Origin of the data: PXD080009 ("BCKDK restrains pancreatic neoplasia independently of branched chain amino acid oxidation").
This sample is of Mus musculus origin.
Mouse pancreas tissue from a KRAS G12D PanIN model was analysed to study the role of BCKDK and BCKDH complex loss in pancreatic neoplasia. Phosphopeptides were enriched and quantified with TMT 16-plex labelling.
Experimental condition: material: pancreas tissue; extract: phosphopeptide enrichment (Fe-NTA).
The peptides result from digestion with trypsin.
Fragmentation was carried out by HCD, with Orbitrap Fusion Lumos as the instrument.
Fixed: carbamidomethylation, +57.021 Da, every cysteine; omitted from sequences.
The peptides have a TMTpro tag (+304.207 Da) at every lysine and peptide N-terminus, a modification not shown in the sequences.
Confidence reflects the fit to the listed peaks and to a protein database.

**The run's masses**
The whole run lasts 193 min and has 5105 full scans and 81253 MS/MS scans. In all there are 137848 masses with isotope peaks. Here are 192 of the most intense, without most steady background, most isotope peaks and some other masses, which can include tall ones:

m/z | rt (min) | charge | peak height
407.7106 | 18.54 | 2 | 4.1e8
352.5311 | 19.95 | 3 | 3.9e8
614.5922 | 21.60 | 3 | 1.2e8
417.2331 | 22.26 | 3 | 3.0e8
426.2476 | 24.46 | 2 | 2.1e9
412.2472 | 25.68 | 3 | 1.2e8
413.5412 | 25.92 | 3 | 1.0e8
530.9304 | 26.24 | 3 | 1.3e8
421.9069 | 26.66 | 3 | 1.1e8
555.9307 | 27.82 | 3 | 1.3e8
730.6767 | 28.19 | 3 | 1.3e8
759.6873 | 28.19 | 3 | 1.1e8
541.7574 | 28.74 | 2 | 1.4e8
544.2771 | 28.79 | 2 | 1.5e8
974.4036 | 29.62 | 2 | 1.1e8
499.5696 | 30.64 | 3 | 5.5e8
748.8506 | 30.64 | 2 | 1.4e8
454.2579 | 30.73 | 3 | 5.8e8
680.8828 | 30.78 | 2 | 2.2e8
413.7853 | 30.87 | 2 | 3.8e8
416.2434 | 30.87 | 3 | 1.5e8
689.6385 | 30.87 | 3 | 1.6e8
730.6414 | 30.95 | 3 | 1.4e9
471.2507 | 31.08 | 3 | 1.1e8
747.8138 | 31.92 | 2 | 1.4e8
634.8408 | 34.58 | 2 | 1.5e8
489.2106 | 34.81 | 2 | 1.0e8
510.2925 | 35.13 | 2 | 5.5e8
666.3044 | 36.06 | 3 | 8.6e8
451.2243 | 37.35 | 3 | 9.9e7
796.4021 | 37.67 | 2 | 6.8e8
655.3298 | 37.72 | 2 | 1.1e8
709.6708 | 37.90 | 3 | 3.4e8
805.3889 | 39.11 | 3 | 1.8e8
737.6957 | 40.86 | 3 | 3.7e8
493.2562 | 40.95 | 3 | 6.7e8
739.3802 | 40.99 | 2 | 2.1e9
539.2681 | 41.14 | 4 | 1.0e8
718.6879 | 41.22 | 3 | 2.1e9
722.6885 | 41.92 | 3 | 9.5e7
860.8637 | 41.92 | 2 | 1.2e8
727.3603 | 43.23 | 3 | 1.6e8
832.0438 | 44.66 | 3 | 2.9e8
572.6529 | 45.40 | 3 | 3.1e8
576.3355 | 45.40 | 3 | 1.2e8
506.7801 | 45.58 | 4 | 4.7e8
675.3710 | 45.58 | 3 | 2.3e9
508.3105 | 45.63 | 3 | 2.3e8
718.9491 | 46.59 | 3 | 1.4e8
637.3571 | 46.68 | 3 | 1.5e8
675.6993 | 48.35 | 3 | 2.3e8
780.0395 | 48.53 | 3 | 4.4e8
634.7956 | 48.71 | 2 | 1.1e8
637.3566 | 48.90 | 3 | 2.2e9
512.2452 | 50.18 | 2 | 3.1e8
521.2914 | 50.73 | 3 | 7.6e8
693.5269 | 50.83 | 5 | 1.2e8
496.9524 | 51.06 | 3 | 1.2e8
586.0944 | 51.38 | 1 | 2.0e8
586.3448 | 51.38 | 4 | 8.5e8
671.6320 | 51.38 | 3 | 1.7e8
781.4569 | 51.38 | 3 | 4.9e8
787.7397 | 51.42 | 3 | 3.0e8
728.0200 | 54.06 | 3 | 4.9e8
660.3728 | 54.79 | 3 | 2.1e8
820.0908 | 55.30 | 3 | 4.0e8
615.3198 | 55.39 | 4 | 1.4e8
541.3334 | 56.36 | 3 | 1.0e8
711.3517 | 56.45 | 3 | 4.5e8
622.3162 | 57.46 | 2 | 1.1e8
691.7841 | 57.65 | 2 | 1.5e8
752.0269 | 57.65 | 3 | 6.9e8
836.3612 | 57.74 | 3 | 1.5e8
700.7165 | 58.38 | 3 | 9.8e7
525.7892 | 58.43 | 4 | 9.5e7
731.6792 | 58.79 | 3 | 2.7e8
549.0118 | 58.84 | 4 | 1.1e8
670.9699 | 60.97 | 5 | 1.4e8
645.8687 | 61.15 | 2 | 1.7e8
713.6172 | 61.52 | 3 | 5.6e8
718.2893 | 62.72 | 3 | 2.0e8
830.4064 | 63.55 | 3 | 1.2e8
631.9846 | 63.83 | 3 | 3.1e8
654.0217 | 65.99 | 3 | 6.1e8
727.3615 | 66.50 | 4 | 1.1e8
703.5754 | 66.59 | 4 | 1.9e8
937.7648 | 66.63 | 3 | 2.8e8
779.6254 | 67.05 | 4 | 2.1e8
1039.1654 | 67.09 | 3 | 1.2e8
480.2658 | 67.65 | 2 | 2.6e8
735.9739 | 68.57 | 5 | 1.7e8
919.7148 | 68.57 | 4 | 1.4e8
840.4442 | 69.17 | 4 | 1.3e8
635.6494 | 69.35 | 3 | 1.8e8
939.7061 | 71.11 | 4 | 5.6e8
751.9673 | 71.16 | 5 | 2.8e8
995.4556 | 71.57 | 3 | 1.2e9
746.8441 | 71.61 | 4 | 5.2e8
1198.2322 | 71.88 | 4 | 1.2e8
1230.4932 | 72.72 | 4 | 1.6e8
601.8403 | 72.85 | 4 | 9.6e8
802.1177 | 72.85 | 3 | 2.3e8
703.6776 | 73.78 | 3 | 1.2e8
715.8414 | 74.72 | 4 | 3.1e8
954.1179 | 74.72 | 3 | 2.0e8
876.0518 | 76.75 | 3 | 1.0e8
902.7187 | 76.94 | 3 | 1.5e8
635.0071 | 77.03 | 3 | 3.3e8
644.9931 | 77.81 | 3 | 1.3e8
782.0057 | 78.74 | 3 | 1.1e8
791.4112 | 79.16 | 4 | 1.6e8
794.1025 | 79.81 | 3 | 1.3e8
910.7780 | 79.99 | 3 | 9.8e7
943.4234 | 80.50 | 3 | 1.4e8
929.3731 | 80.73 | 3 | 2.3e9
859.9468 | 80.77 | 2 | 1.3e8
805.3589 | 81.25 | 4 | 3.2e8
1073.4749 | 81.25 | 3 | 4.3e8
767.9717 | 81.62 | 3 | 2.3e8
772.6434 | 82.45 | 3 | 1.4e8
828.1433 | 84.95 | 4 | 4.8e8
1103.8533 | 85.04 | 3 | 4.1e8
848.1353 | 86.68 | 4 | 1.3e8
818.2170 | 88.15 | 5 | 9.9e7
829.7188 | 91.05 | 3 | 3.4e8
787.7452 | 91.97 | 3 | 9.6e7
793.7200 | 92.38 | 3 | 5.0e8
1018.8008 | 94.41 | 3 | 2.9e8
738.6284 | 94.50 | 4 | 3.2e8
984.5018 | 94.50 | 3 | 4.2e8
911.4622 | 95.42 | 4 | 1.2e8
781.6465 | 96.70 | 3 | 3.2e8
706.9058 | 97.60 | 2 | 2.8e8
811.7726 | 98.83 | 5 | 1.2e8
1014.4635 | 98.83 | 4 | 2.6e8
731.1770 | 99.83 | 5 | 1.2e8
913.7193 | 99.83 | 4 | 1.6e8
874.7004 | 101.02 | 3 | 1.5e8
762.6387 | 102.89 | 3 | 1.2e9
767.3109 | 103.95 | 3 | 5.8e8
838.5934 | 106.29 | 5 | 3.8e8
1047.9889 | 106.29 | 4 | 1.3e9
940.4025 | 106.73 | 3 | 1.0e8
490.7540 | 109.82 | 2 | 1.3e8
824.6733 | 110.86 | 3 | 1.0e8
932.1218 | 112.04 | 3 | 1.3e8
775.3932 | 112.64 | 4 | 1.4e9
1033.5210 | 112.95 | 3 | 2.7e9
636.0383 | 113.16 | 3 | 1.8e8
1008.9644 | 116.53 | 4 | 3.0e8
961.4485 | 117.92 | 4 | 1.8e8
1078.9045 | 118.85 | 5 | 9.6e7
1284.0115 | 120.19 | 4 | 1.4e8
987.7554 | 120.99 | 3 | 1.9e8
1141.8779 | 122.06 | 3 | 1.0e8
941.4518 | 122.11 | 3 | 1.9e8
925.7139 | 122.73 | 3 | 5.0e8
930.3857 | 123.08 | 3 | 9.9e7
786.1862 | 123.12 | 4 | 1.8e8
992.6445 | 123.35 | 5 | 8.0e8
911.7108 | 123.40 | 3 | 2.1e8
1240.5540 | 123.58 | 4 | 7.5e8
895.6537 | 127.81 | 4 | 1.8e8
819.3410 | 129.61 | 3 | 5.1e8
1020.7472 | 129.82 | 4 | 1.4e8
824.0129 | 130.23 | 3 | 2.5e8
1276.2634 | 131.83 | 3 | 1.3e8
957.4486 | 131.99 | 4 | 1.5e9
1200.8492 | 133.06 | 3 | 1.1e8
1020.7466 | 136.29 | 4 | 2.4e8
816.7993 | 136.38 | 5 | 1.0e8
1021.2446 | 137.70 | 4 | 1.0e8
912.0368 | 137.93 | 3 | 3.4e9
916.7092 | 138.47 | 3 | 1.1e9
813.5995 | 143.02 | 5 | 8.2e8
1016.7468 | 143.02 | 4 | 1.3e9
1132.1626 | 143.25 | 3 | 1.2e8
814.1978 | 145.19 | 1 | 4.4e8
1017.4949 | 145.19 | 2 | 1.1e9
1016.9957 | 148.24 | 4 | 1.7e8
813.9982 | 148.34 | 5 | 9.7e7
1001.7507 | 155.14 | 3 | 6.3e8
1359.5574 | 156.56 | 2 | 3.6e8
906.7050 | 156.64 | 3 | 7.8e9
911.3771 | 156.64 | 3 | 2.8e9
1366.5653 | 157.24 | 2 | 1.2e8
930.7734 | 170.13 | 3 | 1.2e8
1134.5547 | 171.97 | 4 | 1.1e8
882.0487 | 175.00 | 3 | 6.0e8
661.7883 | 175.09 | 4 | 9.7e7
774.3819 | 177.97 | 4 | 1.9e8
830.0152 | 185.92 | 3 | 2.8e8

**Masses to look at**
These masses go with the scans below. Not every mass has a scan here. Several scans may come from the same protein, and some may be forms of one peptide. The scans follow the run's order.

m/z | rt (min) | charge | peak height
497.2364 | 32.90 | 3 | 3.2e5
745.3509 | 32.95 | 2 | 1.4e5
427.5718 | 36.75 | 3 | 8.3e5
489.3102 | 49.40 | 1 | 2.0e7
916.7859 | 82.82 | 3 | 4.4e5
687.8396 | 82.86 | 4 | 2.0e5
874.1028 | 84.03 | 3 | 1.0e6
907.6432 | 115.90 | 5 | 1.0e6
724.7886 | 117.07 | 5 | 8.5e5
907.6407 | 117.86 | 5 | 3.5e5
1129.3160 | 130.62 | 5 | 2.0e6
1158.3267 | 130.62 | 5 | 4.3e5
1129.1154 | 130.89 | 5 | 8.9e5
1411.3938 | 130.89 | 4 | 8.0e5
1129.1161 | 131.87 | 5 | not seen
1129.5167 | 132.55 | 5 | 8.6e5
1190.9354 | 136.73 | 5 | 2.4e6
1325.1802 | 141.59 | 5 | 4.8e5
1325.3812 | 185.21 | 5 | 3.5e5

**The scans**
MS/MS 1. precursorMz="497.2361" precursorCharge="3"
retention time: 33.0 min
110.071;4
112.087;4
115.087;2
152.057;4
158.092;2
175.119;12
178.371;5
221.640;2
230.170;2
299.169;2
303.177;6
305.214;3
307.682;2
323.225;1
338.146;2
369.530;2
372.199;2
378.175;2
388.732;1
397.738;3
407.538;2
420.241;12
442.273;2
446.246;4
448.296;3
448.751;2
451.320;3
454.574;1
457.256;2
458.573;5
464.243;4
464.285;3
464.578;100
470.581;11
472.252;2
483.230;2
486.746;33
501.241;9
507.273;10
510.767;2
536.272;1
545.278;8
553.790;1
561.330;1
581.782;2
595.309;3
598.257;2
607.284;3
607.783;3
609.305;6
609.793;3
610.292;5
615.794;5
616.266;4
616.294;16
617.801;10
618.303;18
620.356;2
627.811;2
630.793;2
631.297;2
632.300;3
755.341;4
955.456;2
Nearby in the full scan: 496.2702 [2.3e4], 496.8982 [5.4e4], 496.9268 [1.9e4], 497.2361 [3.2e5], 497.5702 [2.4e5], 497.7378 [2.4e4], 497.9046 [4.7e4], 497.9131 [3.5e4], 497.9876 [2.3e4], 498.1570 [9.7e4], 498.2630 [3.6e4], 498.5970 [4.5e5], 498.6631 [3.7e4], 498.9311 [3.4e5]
Best hit: DSLRDES(ph)QR (secure, 99%)
Source protein: Coiled-coil domain-containing protein 43 (Ccdc43, Q9CR29)
Annotation:
y1	175.119
y2	303.177
b1	420.241
b2	507.273
b3	620.356
b4^2+	388.732
b5^2+	446.246
b6^2+	510.767
y1-NH3	158.092
y3-H3PO4	372.199
y4-H3PO4	501.241
y5-H3PO4	616.266
y8-H3PO4^2+	486.746
b7-H3PO4^2+	545.278
b8-H3PO4^2+	609.305
precursor-H3PO4^3+	464.578
int SLRD	472.252
R-NH3 immonium	112.087
cleaved tag	305.214

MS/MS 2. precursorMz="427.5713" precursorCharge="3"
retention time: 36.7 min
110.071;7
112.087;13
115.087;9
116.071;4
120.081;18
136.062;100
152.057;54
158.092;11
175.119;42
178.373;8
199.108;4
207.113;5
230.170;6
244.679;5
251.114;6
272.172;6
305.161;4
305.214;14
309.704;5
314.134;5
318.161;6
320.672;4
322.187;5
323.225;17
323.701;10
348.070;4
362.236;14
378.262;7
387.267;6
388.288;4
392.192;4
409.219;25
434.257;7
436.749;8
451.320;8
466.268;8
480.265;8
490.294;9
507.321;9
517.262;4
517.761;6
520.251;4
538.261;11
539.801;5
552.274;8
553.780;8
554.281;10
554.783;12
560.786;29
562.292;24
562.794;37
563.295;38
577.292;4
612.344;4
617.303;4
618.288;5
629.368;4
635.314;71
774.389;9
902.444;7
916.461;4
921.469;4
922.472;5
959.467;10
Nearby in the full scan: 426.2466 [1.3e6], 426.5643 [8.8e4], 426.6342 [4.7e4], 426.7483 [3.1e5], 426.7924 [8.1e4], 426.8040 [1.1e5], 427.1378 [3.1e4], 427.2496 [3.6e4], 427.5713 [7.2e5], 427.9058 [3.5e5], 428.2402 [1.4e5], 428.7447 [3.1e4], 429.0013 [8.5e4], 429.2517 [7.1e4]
Best hit: GQRPESFR (secure, 99%)
Source protein: Sigma intracellular receptor 2 (Tmem97, Q8VD00)
Annotation:
y1	175.119
y2	322.187
y3	409.219
y4	538.261
y5	635.314
y5^2+	318.161
b1	362.236
b2	490.294
b3^2+	323.701
b5^2+	436.749
b6^2+	480.265
y1-NH3	158.092
y2-NH3	305.161
y3-NH3	392.192
y4-H2O	520.251
y5-H2O	617.303
y5-NH3	618.288
y6-NH3	774.389
y7-NH3	902.444
b3-NH3	629.368
int PES	314.134
R-NH3 immonium	112.087
F immonium	120.081
cleaved tag	305.214

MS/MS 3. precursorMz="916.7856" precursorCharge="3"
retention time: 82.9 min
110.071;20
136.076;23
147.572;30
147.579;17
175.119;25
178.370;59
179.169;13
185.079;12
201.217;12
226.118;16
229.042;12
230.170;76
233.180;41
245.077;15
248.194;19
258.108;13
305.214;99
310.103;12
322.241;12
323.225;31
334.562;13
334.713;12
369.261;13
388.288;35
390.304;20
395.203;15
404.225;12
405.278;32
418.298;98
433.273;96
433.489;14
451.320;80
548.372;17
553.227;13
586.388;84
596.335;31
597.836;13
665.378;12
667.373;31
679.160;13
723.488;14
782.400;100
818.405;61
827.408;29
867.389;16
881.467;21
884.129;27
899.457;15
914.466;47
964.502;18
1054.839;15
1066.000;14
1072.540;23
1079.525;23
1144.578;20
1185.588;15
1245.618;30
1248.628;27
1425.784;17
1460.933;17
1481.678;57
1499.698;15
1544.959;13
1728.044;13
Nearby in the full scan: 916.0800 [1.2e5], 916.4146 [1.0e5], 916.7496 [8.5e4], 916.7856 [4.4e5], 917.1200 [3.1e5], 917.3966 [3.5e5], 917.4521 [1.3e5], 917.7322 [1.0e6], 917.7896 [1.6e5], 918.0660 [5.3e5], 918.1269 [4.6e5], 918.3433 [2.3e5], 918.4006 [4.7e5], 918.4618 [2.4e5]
Best hit: QYADVT(ph)DEEDEADKK (secure, 99%)
Source protein: Coiled-coil domain-containing protein 43 (Ccdc43, Q9CR29)
Annotation:
y1	451.320
b1	433.273
b2	596.335
b3	667.373
b4	782.400
b5	881.467
b6-H3PO4	964.502
b7-H3PO4	1079.525
a1	405.278
precursor-H3PO4^3+	884.129
Y immonium	136.076
cleaved tag	305.214

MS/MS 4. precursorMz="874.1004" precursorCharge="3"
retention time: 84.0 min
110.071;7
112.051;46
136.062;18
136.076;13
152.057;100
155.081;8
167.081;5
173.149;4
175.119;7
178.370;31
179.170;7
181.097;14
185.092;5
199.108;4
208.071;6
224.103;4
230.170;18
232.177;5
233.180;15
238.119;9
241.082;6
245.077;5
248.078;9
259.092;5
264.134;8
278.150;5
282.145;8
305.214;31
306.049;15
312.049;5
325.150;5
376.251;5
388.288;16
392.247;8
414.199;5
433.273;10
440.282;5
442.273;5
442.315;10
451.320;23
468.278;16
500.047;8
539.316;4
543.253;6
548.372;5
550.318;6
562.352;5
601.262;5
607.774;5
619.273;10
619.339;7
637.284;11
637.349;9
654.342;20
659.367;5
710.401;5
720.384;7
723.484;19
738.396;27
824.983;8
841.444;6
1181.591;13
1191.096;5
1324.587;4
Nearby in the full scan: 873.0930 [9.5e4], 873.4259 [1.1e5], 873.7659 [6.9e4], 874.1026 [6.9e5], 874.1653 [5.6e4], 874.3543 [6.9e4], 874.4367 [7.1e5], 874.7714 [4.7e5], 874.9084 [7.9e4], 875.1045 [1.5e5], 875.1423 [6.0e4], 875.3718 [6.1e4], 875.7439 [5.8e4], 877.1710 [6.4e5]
Relative to scan 3, the neutral mass is about 128.06 Da lighter. Shared peaks include that scan's y1. Shifted by that mass: that scan's b2 to 468.278 (b1 here), b3 to 539.316 (b2 here), b4 to 654.342 (b3 here).
Best hit: YADVT(ph)DEEDEADKK (favoured, 70%) / something unlisted (outside chance, 30%)
Source protein: Coiled-coil domain-containing protein 43 (Ccdc43, Q9CR29), if the peptide is right
Annotation:
y1	451.320
y2^2+	442.315
b1	468.278
b2	539.316
b3	654.342
b9-H3PO4	1324.587
a1	440.282
precursor-H3PO4^3+	841.444
Y immonium	136.076
cleaved tag	305.214

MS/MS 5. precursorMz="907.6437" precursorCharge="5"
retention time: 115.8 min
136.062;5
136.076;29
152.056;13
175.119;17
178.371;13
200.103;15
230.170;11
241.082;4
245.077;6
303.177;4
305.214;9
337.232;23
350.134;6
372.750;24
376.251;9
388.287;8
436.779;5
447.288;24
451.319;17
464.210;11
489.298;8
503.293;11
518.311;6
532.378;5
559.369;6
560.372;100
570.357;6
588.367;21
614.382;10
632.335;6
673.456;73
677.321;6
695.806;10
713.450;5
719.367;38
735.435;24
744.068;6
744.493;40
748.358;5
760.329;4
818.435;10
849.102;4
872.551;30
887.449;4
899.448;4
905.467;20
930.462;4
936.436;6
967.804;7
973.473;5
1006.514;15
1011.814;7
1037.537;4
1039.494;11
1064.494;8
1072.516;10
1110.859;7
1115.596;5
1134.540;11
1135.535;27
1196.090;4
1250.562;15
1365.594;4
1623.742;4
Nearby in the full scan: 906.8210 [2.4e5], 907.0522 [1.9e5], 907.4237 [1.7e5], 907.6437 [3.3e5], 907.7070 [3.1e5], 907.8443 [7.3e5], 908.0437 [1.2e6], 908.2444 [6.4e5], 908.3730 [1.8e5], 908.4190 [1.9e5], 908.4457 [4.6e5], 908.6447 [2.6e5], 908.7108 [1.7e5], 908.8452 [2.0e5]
Best hit: AALLAQYADVT(ph)DEEDEADKKDDAGASTANVSSDR (probable, 95%)
Source protein: Coiled-coil domain-containing protein 43 (Ccdc43, Q9CR29)
Annotation:
y1	175.119
y4	464.210
y6	677.321
y7	748.358
y9	936.436
y11	1064.494
y12	1135.535
y13	1250.562
y14	1365.594
y15^2+	899.448
y16^2+	1115.596
y16^3+	744.068
y19^3+	849.102
y20^3+	887.449
y21^3+	930.462
y22^3+	973.473
y23^3+	1011.814
b1	376.251
b2	447.288
b3	560.372
b4	673.456
b5	744.493
b6	872.551
a3	532.378
int AQ	200.103
int DE	245.077
int YAD	350.134
Y immonium	136.076
cleaved tag	305.214

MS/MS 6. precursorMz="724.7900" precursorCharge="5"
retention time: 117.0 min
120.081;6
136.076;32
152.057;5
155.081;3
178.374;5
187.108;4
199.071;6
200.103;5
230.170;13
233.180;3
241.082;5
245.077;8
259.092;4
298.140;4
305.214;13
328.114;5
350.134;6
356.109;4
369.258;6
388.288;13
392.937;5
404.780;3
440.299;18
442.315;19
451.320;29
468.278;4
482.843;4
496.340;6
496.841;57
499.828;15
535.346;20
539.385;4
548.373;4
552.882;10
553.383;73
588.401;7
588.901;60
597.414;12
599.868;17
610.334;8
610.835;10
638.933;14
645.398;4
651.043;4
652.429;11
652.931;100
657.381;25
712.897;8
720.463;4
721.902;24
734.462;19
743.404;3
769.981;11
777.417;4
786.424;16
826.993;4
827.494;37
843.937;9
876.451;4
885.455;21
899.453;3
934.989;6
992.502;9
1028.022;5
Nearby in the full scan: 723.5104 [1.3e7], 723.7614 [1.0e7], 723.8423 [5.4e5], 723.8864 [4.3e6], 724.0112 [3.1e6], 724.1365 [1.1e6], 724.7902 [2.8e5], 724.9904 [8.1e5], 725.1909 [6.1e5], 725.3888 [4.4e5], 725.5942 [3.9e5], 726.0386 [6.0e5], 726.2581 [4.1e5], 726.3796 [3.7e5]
Best hit: KAALLAQYADVT(ph)DEEDEADKK (secure, 99%)
Source protein: Coiled-coil domain-containing protein 43 (Ccdc43, Q9CR29)
Annotation:
y1	451.320
y2^2+	442.315
y3^2+	499.828
y4^2+	535.346
y5^2+	599.868
y6^2+	657.381
y7^2+	721.902
y8^2+	786.424
y9^2+	843.937
b1^2+	369.258
b2^2+	404.780
b3^2+	440.299
b4^2+	496.841
b5^2+	553.383
b6^2+	588.901
b7^2+	652.931
b8^2+	734.462
b9^2+	769.981
b10^2+	827.494
y7-H2O^2+	712.897
y8-H2O^2+	777.417
y10-H3PO4^2+	885.455
y11-H3PO4^2+	934.989
y12-H3PO4^2+	992.502
y13-H3PO4^2+	1028.022
int AQ	200.103
int EE-H2O	241.082
int DE	245.077
int EE	259.092
int YAD	350.134
Y immonium	136.076
cleaved tag	305.214

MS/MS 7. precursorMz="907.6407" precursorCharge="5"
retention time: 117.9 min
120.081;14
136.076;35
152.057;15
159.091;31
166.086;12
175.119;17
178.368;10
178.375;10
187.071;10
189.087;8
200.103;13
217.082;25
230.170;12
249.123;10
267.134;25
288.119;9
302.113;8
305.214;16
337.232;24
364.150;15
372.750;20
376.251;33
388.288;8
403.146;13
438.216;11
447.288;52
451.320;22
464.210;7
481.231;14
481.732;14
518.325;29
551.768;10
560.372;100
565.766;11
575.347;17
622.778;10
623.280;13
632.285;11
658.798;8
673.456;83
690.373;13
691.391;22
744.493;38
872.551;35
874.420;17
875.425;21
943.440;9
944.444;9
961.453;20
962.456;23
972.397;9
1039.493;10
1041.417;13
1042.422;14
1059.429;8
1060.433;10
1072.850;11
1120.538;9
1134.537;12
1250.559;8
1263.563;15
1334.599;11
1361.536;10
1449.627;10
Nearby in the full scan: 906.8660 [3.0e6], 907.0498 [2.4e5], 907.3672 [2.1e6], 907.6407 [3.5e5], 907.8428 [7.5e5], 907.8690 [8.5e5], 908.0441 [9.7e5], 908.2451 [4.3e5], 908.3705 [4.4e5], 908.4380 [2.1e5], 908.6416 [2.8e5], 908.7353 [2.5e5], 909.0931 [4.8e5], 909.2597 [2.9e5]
The same precursor as scan 5, but 2 min later. A modification may sit on another residue here, which would move the fragments between the two sites. Recurring here: scan 5's b2, b3, b4, b5, b6, y1, y4 and y13.
Best hit: AALLAQY(ph)ADVTDEEDEADKKDDAGASTANVSSDR (favoured, 65%) / AALLAQYADVT(ph)DEEDEADKKDDAGASTANVSSDR (outside chance, 20%) / something unlisted (outside chance, 15%)
Source protein: Coiled-coil domain-containing protein 43 (Ccdc43, Q9CR29)
Annotation for the first candidate:
y1	175.119
y4	464.210
y13	1250.559
b1	376.251
b2	447.288
b3	560.372
b4	673.456
b5	744.493
b6	872.551
int AGA	200.103
Y immonium	136.076
cleaved tag	305.214

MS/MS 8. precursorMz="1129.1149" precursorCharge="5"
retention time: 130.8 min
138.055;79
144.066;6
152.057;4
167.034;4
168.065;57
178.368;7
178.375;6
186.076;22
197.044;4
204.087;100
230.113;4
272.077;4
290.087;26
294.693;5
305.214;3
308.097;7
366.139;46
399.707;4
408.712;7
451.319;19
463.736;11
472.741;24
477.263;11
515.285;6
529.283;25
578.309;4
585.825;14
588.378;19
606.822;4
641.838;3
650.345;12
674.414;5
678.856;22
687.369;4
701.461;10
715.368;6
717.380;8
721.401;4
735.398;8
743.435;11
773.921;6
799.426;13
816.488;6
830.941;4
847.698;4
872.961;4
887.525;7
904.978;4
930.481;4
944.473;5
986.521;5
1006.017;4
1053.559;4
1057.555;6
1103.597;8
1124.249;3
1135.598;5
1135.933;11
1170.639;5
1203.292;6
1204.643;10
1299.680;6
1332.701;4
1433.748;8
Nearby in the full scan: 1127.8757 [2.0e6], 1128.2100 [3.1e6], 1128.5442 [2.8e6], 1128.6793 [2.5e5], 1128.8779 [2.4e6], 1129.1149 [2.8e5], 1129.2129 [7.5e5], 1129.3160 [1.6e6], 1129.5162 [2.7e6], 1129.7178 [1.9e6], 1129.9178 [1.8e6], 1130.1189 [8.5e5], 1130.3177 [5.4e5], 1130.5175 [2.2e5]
Best hit: GDTHTQILEGLQFN(HexNAc4Hex5NeuGc2)LTQTSEADIHK (probable, 90%)
Source protein: Alpha-1-antitrypsin 1-1 (Serpina1a, P07758) (or a close relative)
Annotation:
y1	451.319
y2	588.378
y2^2+	294.693
y3	701.461
y4	816.488
y5	887.525
y7	1103.597
y8	1204.643
y9	1332.701
y10	1433.748
y10^2+	717.380
y11^2+	773.921
y12^2+	830.941
y16^2+	1053.559
b2	477.263
b3	578.309
b4	715.368
b5^2+	408.712
b6	944.473
b6^2+	472.741
b7	1057.555
b7^2+	529.283
b8	1170.639
b8^2+	585.825
b9	1299.680
b9^2+	650.345
b10^2+	678.856
b11^2+	735.398
b12^2+	799.426
b13^2+	872.961
b15^2+	986.521
b5-H2O^2+	399.707
b6-H2O^2+	463.736
b9-NH3^2+	641.838
a4	687.369
HexNAc fragment oxonium	138.055
HexNAc fragment oxonium	144.066
HexNAc-2H2O oxonium	168.065
HexNAc-H2O oxonium	186.076
HexNAc oxonium	204.087
NeuGc-H2O oxonium	290.087
NeuGc oxonium	308.097
HexHexNAc oxonium	366.139
Y0^3+	1135.598
Y1^3+	1203.292
int TQ	230.113
cleaved tag	305.214
Y0^3+ isotope	1135.933

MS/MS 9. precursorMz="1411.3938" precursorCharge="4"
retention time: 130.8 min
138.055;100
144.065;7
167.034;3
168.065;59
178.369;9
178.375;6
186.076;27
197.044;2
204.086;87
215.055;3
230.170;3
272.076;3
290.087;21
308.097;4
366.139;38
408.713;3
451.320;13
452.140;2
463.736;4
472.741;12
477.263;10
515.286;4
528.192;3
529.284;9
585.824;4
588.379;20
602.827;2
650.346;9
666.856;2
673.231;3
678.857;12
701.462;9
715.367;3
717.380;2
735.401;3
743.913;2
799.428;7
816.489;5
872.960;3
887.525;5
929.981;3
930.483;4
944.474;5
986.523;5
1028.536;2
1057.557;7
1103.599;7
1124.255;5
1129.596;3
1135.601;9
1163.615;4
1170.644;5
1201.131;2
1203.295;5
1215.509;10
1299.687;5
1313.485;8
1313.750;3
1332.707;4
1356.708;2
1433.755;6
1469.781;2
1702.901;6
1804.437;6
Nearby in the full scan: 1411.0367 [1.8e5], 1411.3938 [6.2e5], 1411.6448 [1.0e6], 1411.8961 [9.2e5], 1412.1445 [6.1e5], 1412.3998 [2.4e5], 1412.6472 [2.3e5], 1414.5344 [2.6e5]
Best hit: GDTHTQILEGLQFN(HexNAc4Hex5NeuGc2)LTQTSEADIHK with an M+1 precursor (probable, 90%)
Source protein: Alpha-1-antitrypsin 1-1 (Serpina1a, P07758) (or a close relative)
Annotation:
y1	451.320
y2	588.379
y3	701.462
y4	816.489
y5	887.525
y7	1103.599
y8^2+	602.827
y9	1332.707
y9^2+	666.856
y10	1433.755
y10^2+	717.380
b2	477.263
b4	715.367
b5^2+	408.713
b6	944.474
b6^2+	472.741
b7	1057.557
b7^2+	529.284
b8	1170.644
b8^2+	585.824
b9	1299.687
b9^2+	650.346
b10	1356.708
b10^2+	678.857
b11	1469.781
b11^2+	735.401
b12^2+	799.428
b13^2+	872.960
b14^2+	929.981
b15^2+	986.523
b6-H2O^2+	463.736
b16-NH3^2+	1028.536
HexNAc fragment oxonium	138.055
HexNAc fragment oxonium	144.065
HexNAc-2H2O oxonium	168.065
HexNAc-H2O oxonium	186.076
HexNAc oxonium	204.086
NeuGc-H2O oxonium	290.087
NeuGc oxonium	308.097
HexHexNAc oxonium	366.139
Hex2HexNAc oxonium	528.192
Y0^3+	1135.601
Y1^3+	1203.295
Y0^2+	1702.901
Y1^2+	1804.437
b14^2+ isotope	930.483

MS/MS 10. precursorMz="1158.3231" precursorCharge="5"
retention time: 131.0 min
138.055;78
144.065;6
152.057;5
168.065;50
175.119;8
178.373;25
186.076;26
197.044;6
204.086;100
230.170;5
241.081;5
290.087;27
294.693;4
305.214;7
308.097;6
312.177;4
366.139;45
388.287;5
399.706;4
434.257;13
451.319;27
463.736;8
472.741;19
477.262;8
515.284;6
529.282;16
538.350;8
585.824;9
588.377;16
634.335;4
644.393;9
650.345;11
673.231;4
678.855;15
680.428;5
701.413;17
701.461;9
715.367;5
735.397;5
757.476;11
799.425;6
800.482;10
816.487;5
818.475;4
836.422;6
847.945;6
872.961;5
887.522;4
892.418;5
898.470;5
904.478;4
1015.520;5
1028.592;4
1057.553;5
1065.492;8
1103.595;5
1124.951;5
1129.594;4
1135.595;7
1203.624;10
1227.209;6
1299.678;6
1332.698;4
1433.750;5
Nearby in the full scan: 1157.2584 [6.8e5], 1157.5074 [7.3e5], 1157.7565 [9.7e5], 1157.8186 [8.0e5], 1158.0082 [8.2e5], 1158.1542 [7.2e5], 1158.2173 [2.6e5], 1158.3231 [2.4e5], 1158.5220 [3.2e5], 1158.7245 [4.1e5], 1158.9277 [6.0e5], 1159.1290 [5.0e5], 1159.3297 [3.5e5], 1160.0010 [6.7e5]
Best hit: unknown

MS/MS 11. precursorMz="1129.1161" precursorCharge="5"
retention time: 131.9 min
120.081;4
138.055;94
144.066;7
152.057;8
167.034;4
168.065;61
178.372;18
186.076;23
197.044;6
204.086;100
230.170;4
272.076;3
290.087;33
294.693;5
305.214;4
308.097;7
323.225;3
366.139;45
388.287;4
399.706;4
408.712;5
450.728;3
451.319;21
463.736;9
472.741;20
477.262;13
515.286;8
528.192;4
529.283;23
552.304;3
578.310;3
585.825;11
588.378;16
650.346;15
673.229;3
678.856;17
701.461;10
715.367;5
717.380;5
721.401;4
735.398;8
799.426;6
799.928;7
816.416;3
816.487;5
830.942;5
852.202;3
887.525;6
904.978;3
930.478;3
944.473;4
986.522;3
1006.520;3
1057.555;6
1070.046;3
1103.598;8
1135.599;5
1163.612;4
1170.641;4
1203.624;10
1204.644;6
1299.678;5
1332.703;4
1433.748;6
Best hit: unidentified

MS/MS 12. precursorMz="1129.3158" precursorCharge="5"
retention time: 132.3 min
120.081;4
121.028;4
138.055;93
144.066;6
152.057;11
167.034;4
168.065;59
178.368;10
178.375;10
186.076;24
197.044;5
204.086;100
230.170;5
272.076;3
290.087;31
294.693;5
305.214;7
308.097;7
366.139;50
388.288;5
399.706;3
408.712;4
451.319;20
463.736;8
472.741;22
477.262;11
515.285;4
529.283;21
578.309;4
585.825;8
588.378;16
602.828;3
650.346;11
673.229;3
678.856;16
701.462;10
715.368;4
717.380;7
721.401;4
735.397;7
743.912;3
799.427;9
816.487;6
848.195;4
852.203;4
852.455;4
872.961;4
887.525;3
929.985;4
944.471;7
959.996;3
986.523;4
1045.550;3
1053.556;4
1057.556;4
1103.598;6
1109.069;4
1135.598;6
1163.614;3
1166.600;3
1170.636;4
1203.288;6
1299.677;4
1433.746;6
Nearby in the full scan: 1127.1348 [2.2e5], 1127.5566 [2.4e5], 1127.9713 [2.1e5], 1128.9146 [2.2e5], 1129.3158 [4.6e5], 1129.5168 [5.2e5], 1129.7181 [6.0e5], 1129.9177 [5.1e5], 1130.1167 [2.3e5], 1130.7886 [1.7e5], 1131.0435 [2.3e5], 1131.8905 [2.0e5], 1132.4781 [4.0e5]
Best hit: GDTHTQILEGLQFN(HexNAc4Hex5NeuGc2)LTQTSEADIHK with an M+1 precursor (probable, 90%)
Source protein: Alpha-1-antitrypsin 1-1 (Serpina1a, P07758) (or a close relative)
Annotation:
y1	451.319
y2	588.378
y2^2+	294.693
y3	701.462
y4	816.487
y5	887.525
y7	1103.598
y8^2+	602.828
y10	1433.746
y10^2+	717.380
y16^2+	1053.556
b2	477.262
b3	578.309
b4	715.368
b5^2+	408.712
b6	944.471
b6^2+	472.741
b7	1057.556
b7^2+	529.283
b8	1170.636
b8^2+	585.825
b9	1299.677
b9^2+	650.346
b10^2+	678.856
b11^2+	735.397
b12^2+	799.427
b13^2+	872.961
b14^2+	929.985
b15^2+	986.523
y14-NH3^2+	959.996
y17-H2O^2+	1109.069
b5-H2O^2+	399.706
b6-H2O^2+	463.736
HexNAc fragment oxonium	138.055
HexNAc fragment oxonium	144.066
HexNAc-2H2O oxonium	168.065
HexNAc-H2O oxonium	186.076
HexNAc oxonium	204.086
NeuGc-H2O oxonium	290.087
NeuGc oxonium	308.097
HexHexNAc oxonium	366.139
Y0^3+	1135.598
Y1^3+	1203.288
F immonium	120.081
cleaved tag	305.214

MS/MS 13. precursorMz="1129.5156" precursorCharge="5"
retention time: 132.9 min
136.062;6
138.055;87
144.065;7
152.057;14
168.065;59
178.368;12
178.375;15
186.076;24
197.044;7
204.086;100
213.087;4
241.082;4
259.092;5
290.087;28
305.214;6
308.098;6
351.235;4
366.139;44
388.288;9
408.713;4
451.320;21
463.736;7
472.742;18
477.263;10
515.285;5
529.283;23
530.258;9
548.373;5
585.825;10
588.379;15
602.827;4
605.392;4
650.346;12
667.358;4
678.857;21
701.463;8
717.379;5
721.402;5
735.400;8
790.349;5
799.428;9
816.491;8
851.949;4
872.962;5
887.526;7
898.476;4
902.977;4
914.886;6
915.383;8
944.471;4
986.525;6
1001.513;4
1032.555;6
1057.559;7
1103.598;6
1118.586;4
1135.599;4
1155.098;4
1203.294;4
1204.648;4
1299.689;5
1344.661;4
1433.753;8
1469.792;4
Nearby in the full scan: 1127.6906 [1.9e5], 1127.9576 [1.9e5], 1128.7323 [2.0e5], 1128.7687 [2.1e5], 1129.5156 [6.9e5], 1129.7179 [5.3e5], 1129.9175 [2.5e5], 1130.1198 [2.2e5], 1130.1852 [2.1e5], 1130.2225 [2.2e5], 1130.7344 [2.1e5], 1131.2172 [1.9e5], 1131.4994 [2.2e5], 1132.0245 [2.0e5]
Best hit: GDTHTQILEGLQFN(HexNAc4Hex5NeuGc2)LTQTSEADIHK with an M+2 precursor (probable, 90%)
Source protein: Alpha-1-antitrypsin 1-1 (Serpina1a, P07758) (or a close relative)
Annotation:
y1	451.320
y2	588.379
y3	701.463
y3^2+	351.235
y4	816.491
y5	887.526
y7	1103.598
y8	1204.648
y8^2+	602.827
y10	1433.753
y10^2+	717.379
b2	477.263
b5^2+	408.713
b6	944.471
b6^2+	472.742
b7	1057.559
b7^2+	529.283
b8^2+	585.825
b9	1299.689
b9^2+	650.346
b10^2+	678.857
b11	1469.792
b11^2+	735.400
b12^2+	799.428
b13^2+	872.962
b15^2+	986.525
b6-H2O^2+	463.736
HexNAc fragment oxonium	138.055
HexNAc fragment oxonium	144.065
HexNAc-2H2O oxonium	168.065
HexNAc-H2O oxonium	186.076
HexNAc oxonium	204.086
NeuGc-H2O oxonium	290.087
NeuGc oxonium	308.098
HexHexNAc oxonium	366.139
Y0^4+	851.949
Y0^3+	1135.599
Y1^3+	1203.294
cleaved tag	305.214

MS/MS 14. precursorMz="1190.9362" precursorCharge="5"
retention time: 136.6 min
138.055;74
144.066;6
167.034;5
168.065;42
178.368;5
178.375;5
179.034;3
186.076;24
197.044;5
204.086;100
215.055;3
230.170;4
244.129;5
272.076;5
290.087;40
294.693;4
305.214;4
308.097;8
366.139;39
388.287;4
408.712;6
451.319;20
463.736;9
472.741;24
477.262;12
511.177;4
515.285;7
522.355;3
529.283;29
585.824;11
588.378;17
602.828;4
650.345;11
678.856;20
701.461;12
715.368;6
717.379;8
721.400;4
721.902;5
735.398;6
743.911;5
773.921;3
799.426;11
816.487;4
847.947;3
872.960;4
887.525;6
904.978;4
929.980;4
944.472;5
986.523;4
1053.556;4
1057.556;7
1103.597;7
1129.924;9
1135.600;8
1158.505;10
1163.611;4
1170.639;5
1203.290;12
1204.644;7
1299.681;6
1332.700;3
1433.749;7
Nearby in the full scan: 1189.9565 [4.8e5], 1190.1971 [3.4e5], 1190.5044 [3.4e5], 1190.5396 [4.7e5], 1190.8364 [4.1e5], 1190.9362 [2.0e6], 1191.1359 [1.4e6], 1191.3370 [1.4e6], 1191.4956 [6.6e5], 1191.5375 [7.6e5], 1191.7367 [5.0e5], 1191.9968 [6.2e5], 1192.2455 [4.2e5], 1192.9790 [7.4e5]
Best hit: GDTHTQILEGLQFN(HexNAc4Hex5NeuGc3)LTQTSEADIHK with an M+2 precursor (probable, 90%)
Source protein: Alpha-1-antitrypsin 1-1 (Serpina1a, P07758) (or a close relative)
Annotation:
y1	451.319
y2	588.378
y2^2+	294.693
y3	701.461
y4	816.487
y5	887.525
y7	1103.597
y8	1204.644
y8^2+	602.828
y9	1332.700
y10	1433.749
y10^2+	717.379
y11^2+	773.921
y16^2+	1053.556
b2	477.262
b4	715.368
b5^2+	408.712
b6	944.472
b6^2+	472.741
b7	1057.556
b7^2+	529.283
b8	1170.639
b8^2+	585.824
b9	1299.681
b9^2+	650.345
b10^2+	678.856
b11^2+	735.398
b12^2+	799.426
b13^2+	872.960
b14^2+	929.980
b15^2+	986.523
b6-H2O^2+	463.736
HexNAc fragment oxonium	138.055
HexNAc fragment oxonium	144.066
HexNAc-2H2O oxonium	168.065
HexNAc-H2O oxonium	186.076
HexNAc oxonium	204.086
NeuGc-H2O oxonium	290.087
NeuGc oxonium	308.097
HexHexNAc oxonium	366.139
Y0^3+	1135.600
Y1^3+	1203.290
cleaved tag	305.214

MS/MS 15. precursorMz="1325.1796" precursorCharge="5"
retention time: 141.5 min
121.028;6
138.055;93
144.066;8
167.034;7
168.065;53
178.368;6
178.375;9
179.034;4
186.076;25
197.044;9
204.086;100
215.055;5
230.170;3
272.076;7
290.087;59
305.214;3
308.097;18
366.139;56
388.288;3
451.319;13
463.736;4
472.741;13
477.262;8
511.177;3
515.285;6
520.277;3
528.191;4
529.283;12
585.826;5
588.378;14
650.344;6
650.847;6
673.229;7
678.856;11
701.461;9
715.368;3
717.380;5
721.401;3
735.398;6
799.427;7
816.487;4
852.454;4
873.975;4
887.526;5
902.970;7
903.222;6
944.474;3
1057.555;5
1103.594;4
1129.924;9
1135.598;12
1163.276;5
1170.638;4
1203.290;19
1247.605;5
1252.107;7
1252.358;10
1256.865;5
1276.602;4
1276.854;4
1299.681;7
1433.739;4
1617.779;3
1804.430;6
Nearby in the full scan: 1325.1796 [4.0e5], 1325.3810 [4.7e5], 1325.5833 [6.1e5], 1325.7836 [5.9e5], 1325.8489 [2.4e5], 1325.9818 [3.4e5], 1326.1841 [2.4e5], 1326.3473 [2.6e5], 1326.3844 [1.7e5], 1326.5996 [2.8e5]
Best hit: GDTHTQILEGLQFN(HexNAc5Hex6NeuGc4)LTQTSEADIHK with an M+1 precursor (probable, 90%)
Source protein: Alpha-1-antitrypsin 1-1 (Serpina1a, P07758) (or a close relative)
Annotation:
y1	451.319
y2	588.378
y3	701.461
y4	816.487
y5	887.526
y7	1103.594
y10^2+	717.380
b2	477.262
b4	715.368
b6	944.474
b6^2+	472.741
b7	1057.555
b7^2+	529.283
b8	1170.638
b8^2+	585.826
b9	1299.681
b9^2+	650.344
b10^2+	678.856
b11^2+	735.398
b12^2+	799.427
b6-H2O^2+	463.736
b7-H2O^2+	520.277
HexNAc fragment oxonium	138.055
HexNAc fragment oxonium	144.066
HexNAc-2H2O oxonium	168.065
HexNAc-H2O oxonium	186.076
HexNAc oxonium	204.086
NeuGc-H2O oxonium	290.087
NeuGc oxonium	308.097
HexHexNAc oxonium	366.139
Hex2HexNAc oxonium	528.191
Y0^3+	1135.598
Y1^3+	1203.290
Y1^2+	1804.430
cleaved tag	305.214
b9^2+ isotope	650.847

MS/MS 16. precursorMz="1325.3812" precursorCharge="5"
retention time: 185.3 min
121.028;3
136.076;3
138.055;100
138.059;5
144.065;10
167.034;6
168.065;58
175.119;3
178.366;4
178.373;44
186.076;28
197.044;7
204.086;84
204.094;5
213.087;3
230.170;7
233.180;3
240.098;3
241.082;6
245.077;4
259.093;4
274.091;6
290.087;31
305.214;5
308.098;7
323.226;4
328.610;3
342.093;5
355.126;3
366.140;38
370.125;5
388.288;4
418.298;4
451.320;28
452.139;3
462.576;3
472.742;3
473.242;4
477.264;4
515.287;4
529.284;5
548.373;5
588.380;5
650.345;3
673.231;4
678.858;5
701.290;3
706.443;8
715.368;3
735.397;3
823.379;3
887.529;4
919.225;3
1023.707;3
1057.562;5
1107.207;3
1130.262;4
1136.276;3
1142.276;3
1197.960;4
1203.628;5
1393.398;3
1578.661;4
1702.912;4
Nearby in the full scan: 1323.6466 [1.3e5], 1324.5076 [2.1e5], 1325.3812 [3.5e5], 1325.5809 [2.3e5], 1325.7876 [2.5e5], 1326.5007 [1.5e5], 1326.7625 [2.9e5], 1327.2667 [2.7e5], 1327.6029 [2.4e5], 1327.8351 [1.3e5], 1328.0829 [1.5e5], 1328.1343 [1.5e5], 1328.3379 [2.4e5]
Best hit: GDTHTQILEGLQFN(HexNAc5Hex8NeuGc3)LTQTAEADIHK with an M+1 precursor (probable, 90%)
Source protein: a variant or close relative of Alpha-1-antitrypsin 1-1 (Serpina1a, P07758)
Annotation:
y1	451.320
y2	588.380
y5	887.529
b2	477.264
b4	715.368
b6^2+	472.742
b7	1057.562
b7^2+	529.284
b9^2+	650.345
b10^2+	678.858
b11^2+	735.397
HexNAc fragment oxonium	138.055
HexNAc fragment oxonium	144.065
HexNAc-2H2O oxonium	168.065
HexNAc-H2O oxonium	186.076
HexNAc oxonium	204.086
NeuGc-H2O oxonium	290.087
NeuGc oxonium	308.098
HexHexNAc oxonium	366.140
Y0^3+	1130.262
Y1^3+	1197.960
cleaved tag	305.214
b6^2+ isotope	473.242

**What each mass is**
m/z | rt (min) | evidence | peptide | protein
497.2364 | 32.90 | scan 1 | DSLRDES(ph)QR | Ccdc43
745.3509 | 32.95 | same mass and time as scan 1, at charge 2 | DSLRDES(ph)QR | Ccdc43
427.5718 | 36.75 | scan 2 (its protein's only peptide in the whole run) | GQRPESFR | Tmem97 (rests on one peptide)
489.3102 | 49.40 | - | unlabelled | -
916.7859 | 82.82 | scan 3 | QYADVT(ph)DEEDEADKK | Ccdc43
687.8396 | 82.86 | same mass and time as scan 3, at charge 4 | QYADVT(ph)DEEDEADKK | Ccdc43
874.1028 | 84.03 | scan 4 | YADVT(ph)DEEDEADKK (uncertain) | Ccdc43, if the peptide is right
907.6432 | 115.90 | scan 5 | AALLAQYADVT(ph)DEEDEADKKDDAGASTANVSSDR | Ccdc43
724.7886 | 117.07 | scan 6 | KAALLAQYADVT(ph)DEEDEADKK | Ccdc43
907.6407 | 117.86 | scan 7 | AALLAQY(ph)ADVTDEEDEADKKDDAGASTANVSSDR (site uncertain) | Ccdc43
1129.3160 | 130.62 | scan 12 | GDTHTQILEGLQFN(HexNAc4Hex5NeuGc2)LTQTSEADIHK with an M+1 precursor | Serpina1a (or a close relative)
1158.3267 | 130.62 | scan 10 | unlabelled | -
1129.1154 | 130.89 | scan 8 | GDTHTQILEGLQFN(HexNAc4Hex5NeuGc2)LTQTSEADIHK | Serpina1a (or a close relative)
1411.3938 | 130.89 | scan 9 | GDTHTQILEGLQFN(HexNAc4Hex5NeuGc2)LTQTSEADIHK with an M+1 precursor | Serpina1a (or a close relative)
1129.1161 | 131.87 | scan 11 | unlabelled | -
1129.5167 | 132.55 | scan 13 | GDTHTQILEGLQFN(HexNAc4Hex5NeuGc2)LTQTSEADIHK with an M+2 precursor | Serpina1a (or a close relative)
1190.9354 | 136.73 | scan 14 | GDTHTQILEGLQFN(HexNAc4Hex5NeuGc3)LTQTSEADIHK with an M+2 precursor | Serpina1a (or a close relative)
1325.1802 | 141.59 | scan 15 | GDTHTQILEGLQFN(HexNAc5Hex6NeuGc4)LTQTSEADIHK with an M+1 precursor | Serpina1a (or a close relative)
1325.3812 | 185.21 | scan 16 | GDTHTQILEGLQFN(HexNAc5Hex8NeuGc3)LTQTAEADIHK with an M+1 precursor | a variant or close relative of Serpina1a

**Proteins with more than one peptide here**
- Scans 1, 3, 5, 6 and 7: 4 peptides of Coiled-coil domain-containing protein 43 (Ccdc43, Q9CR29). These scans cover residues 126-160 and 180-188 of its 222 residues. Scan 4 may belong here too.
- Scans 8, 9, 12, 13, 14, 15 and 16: 2 peptides of Alpha-1-antitrypsin 1-1 (Serpina1a, P07758) or of its close relatives.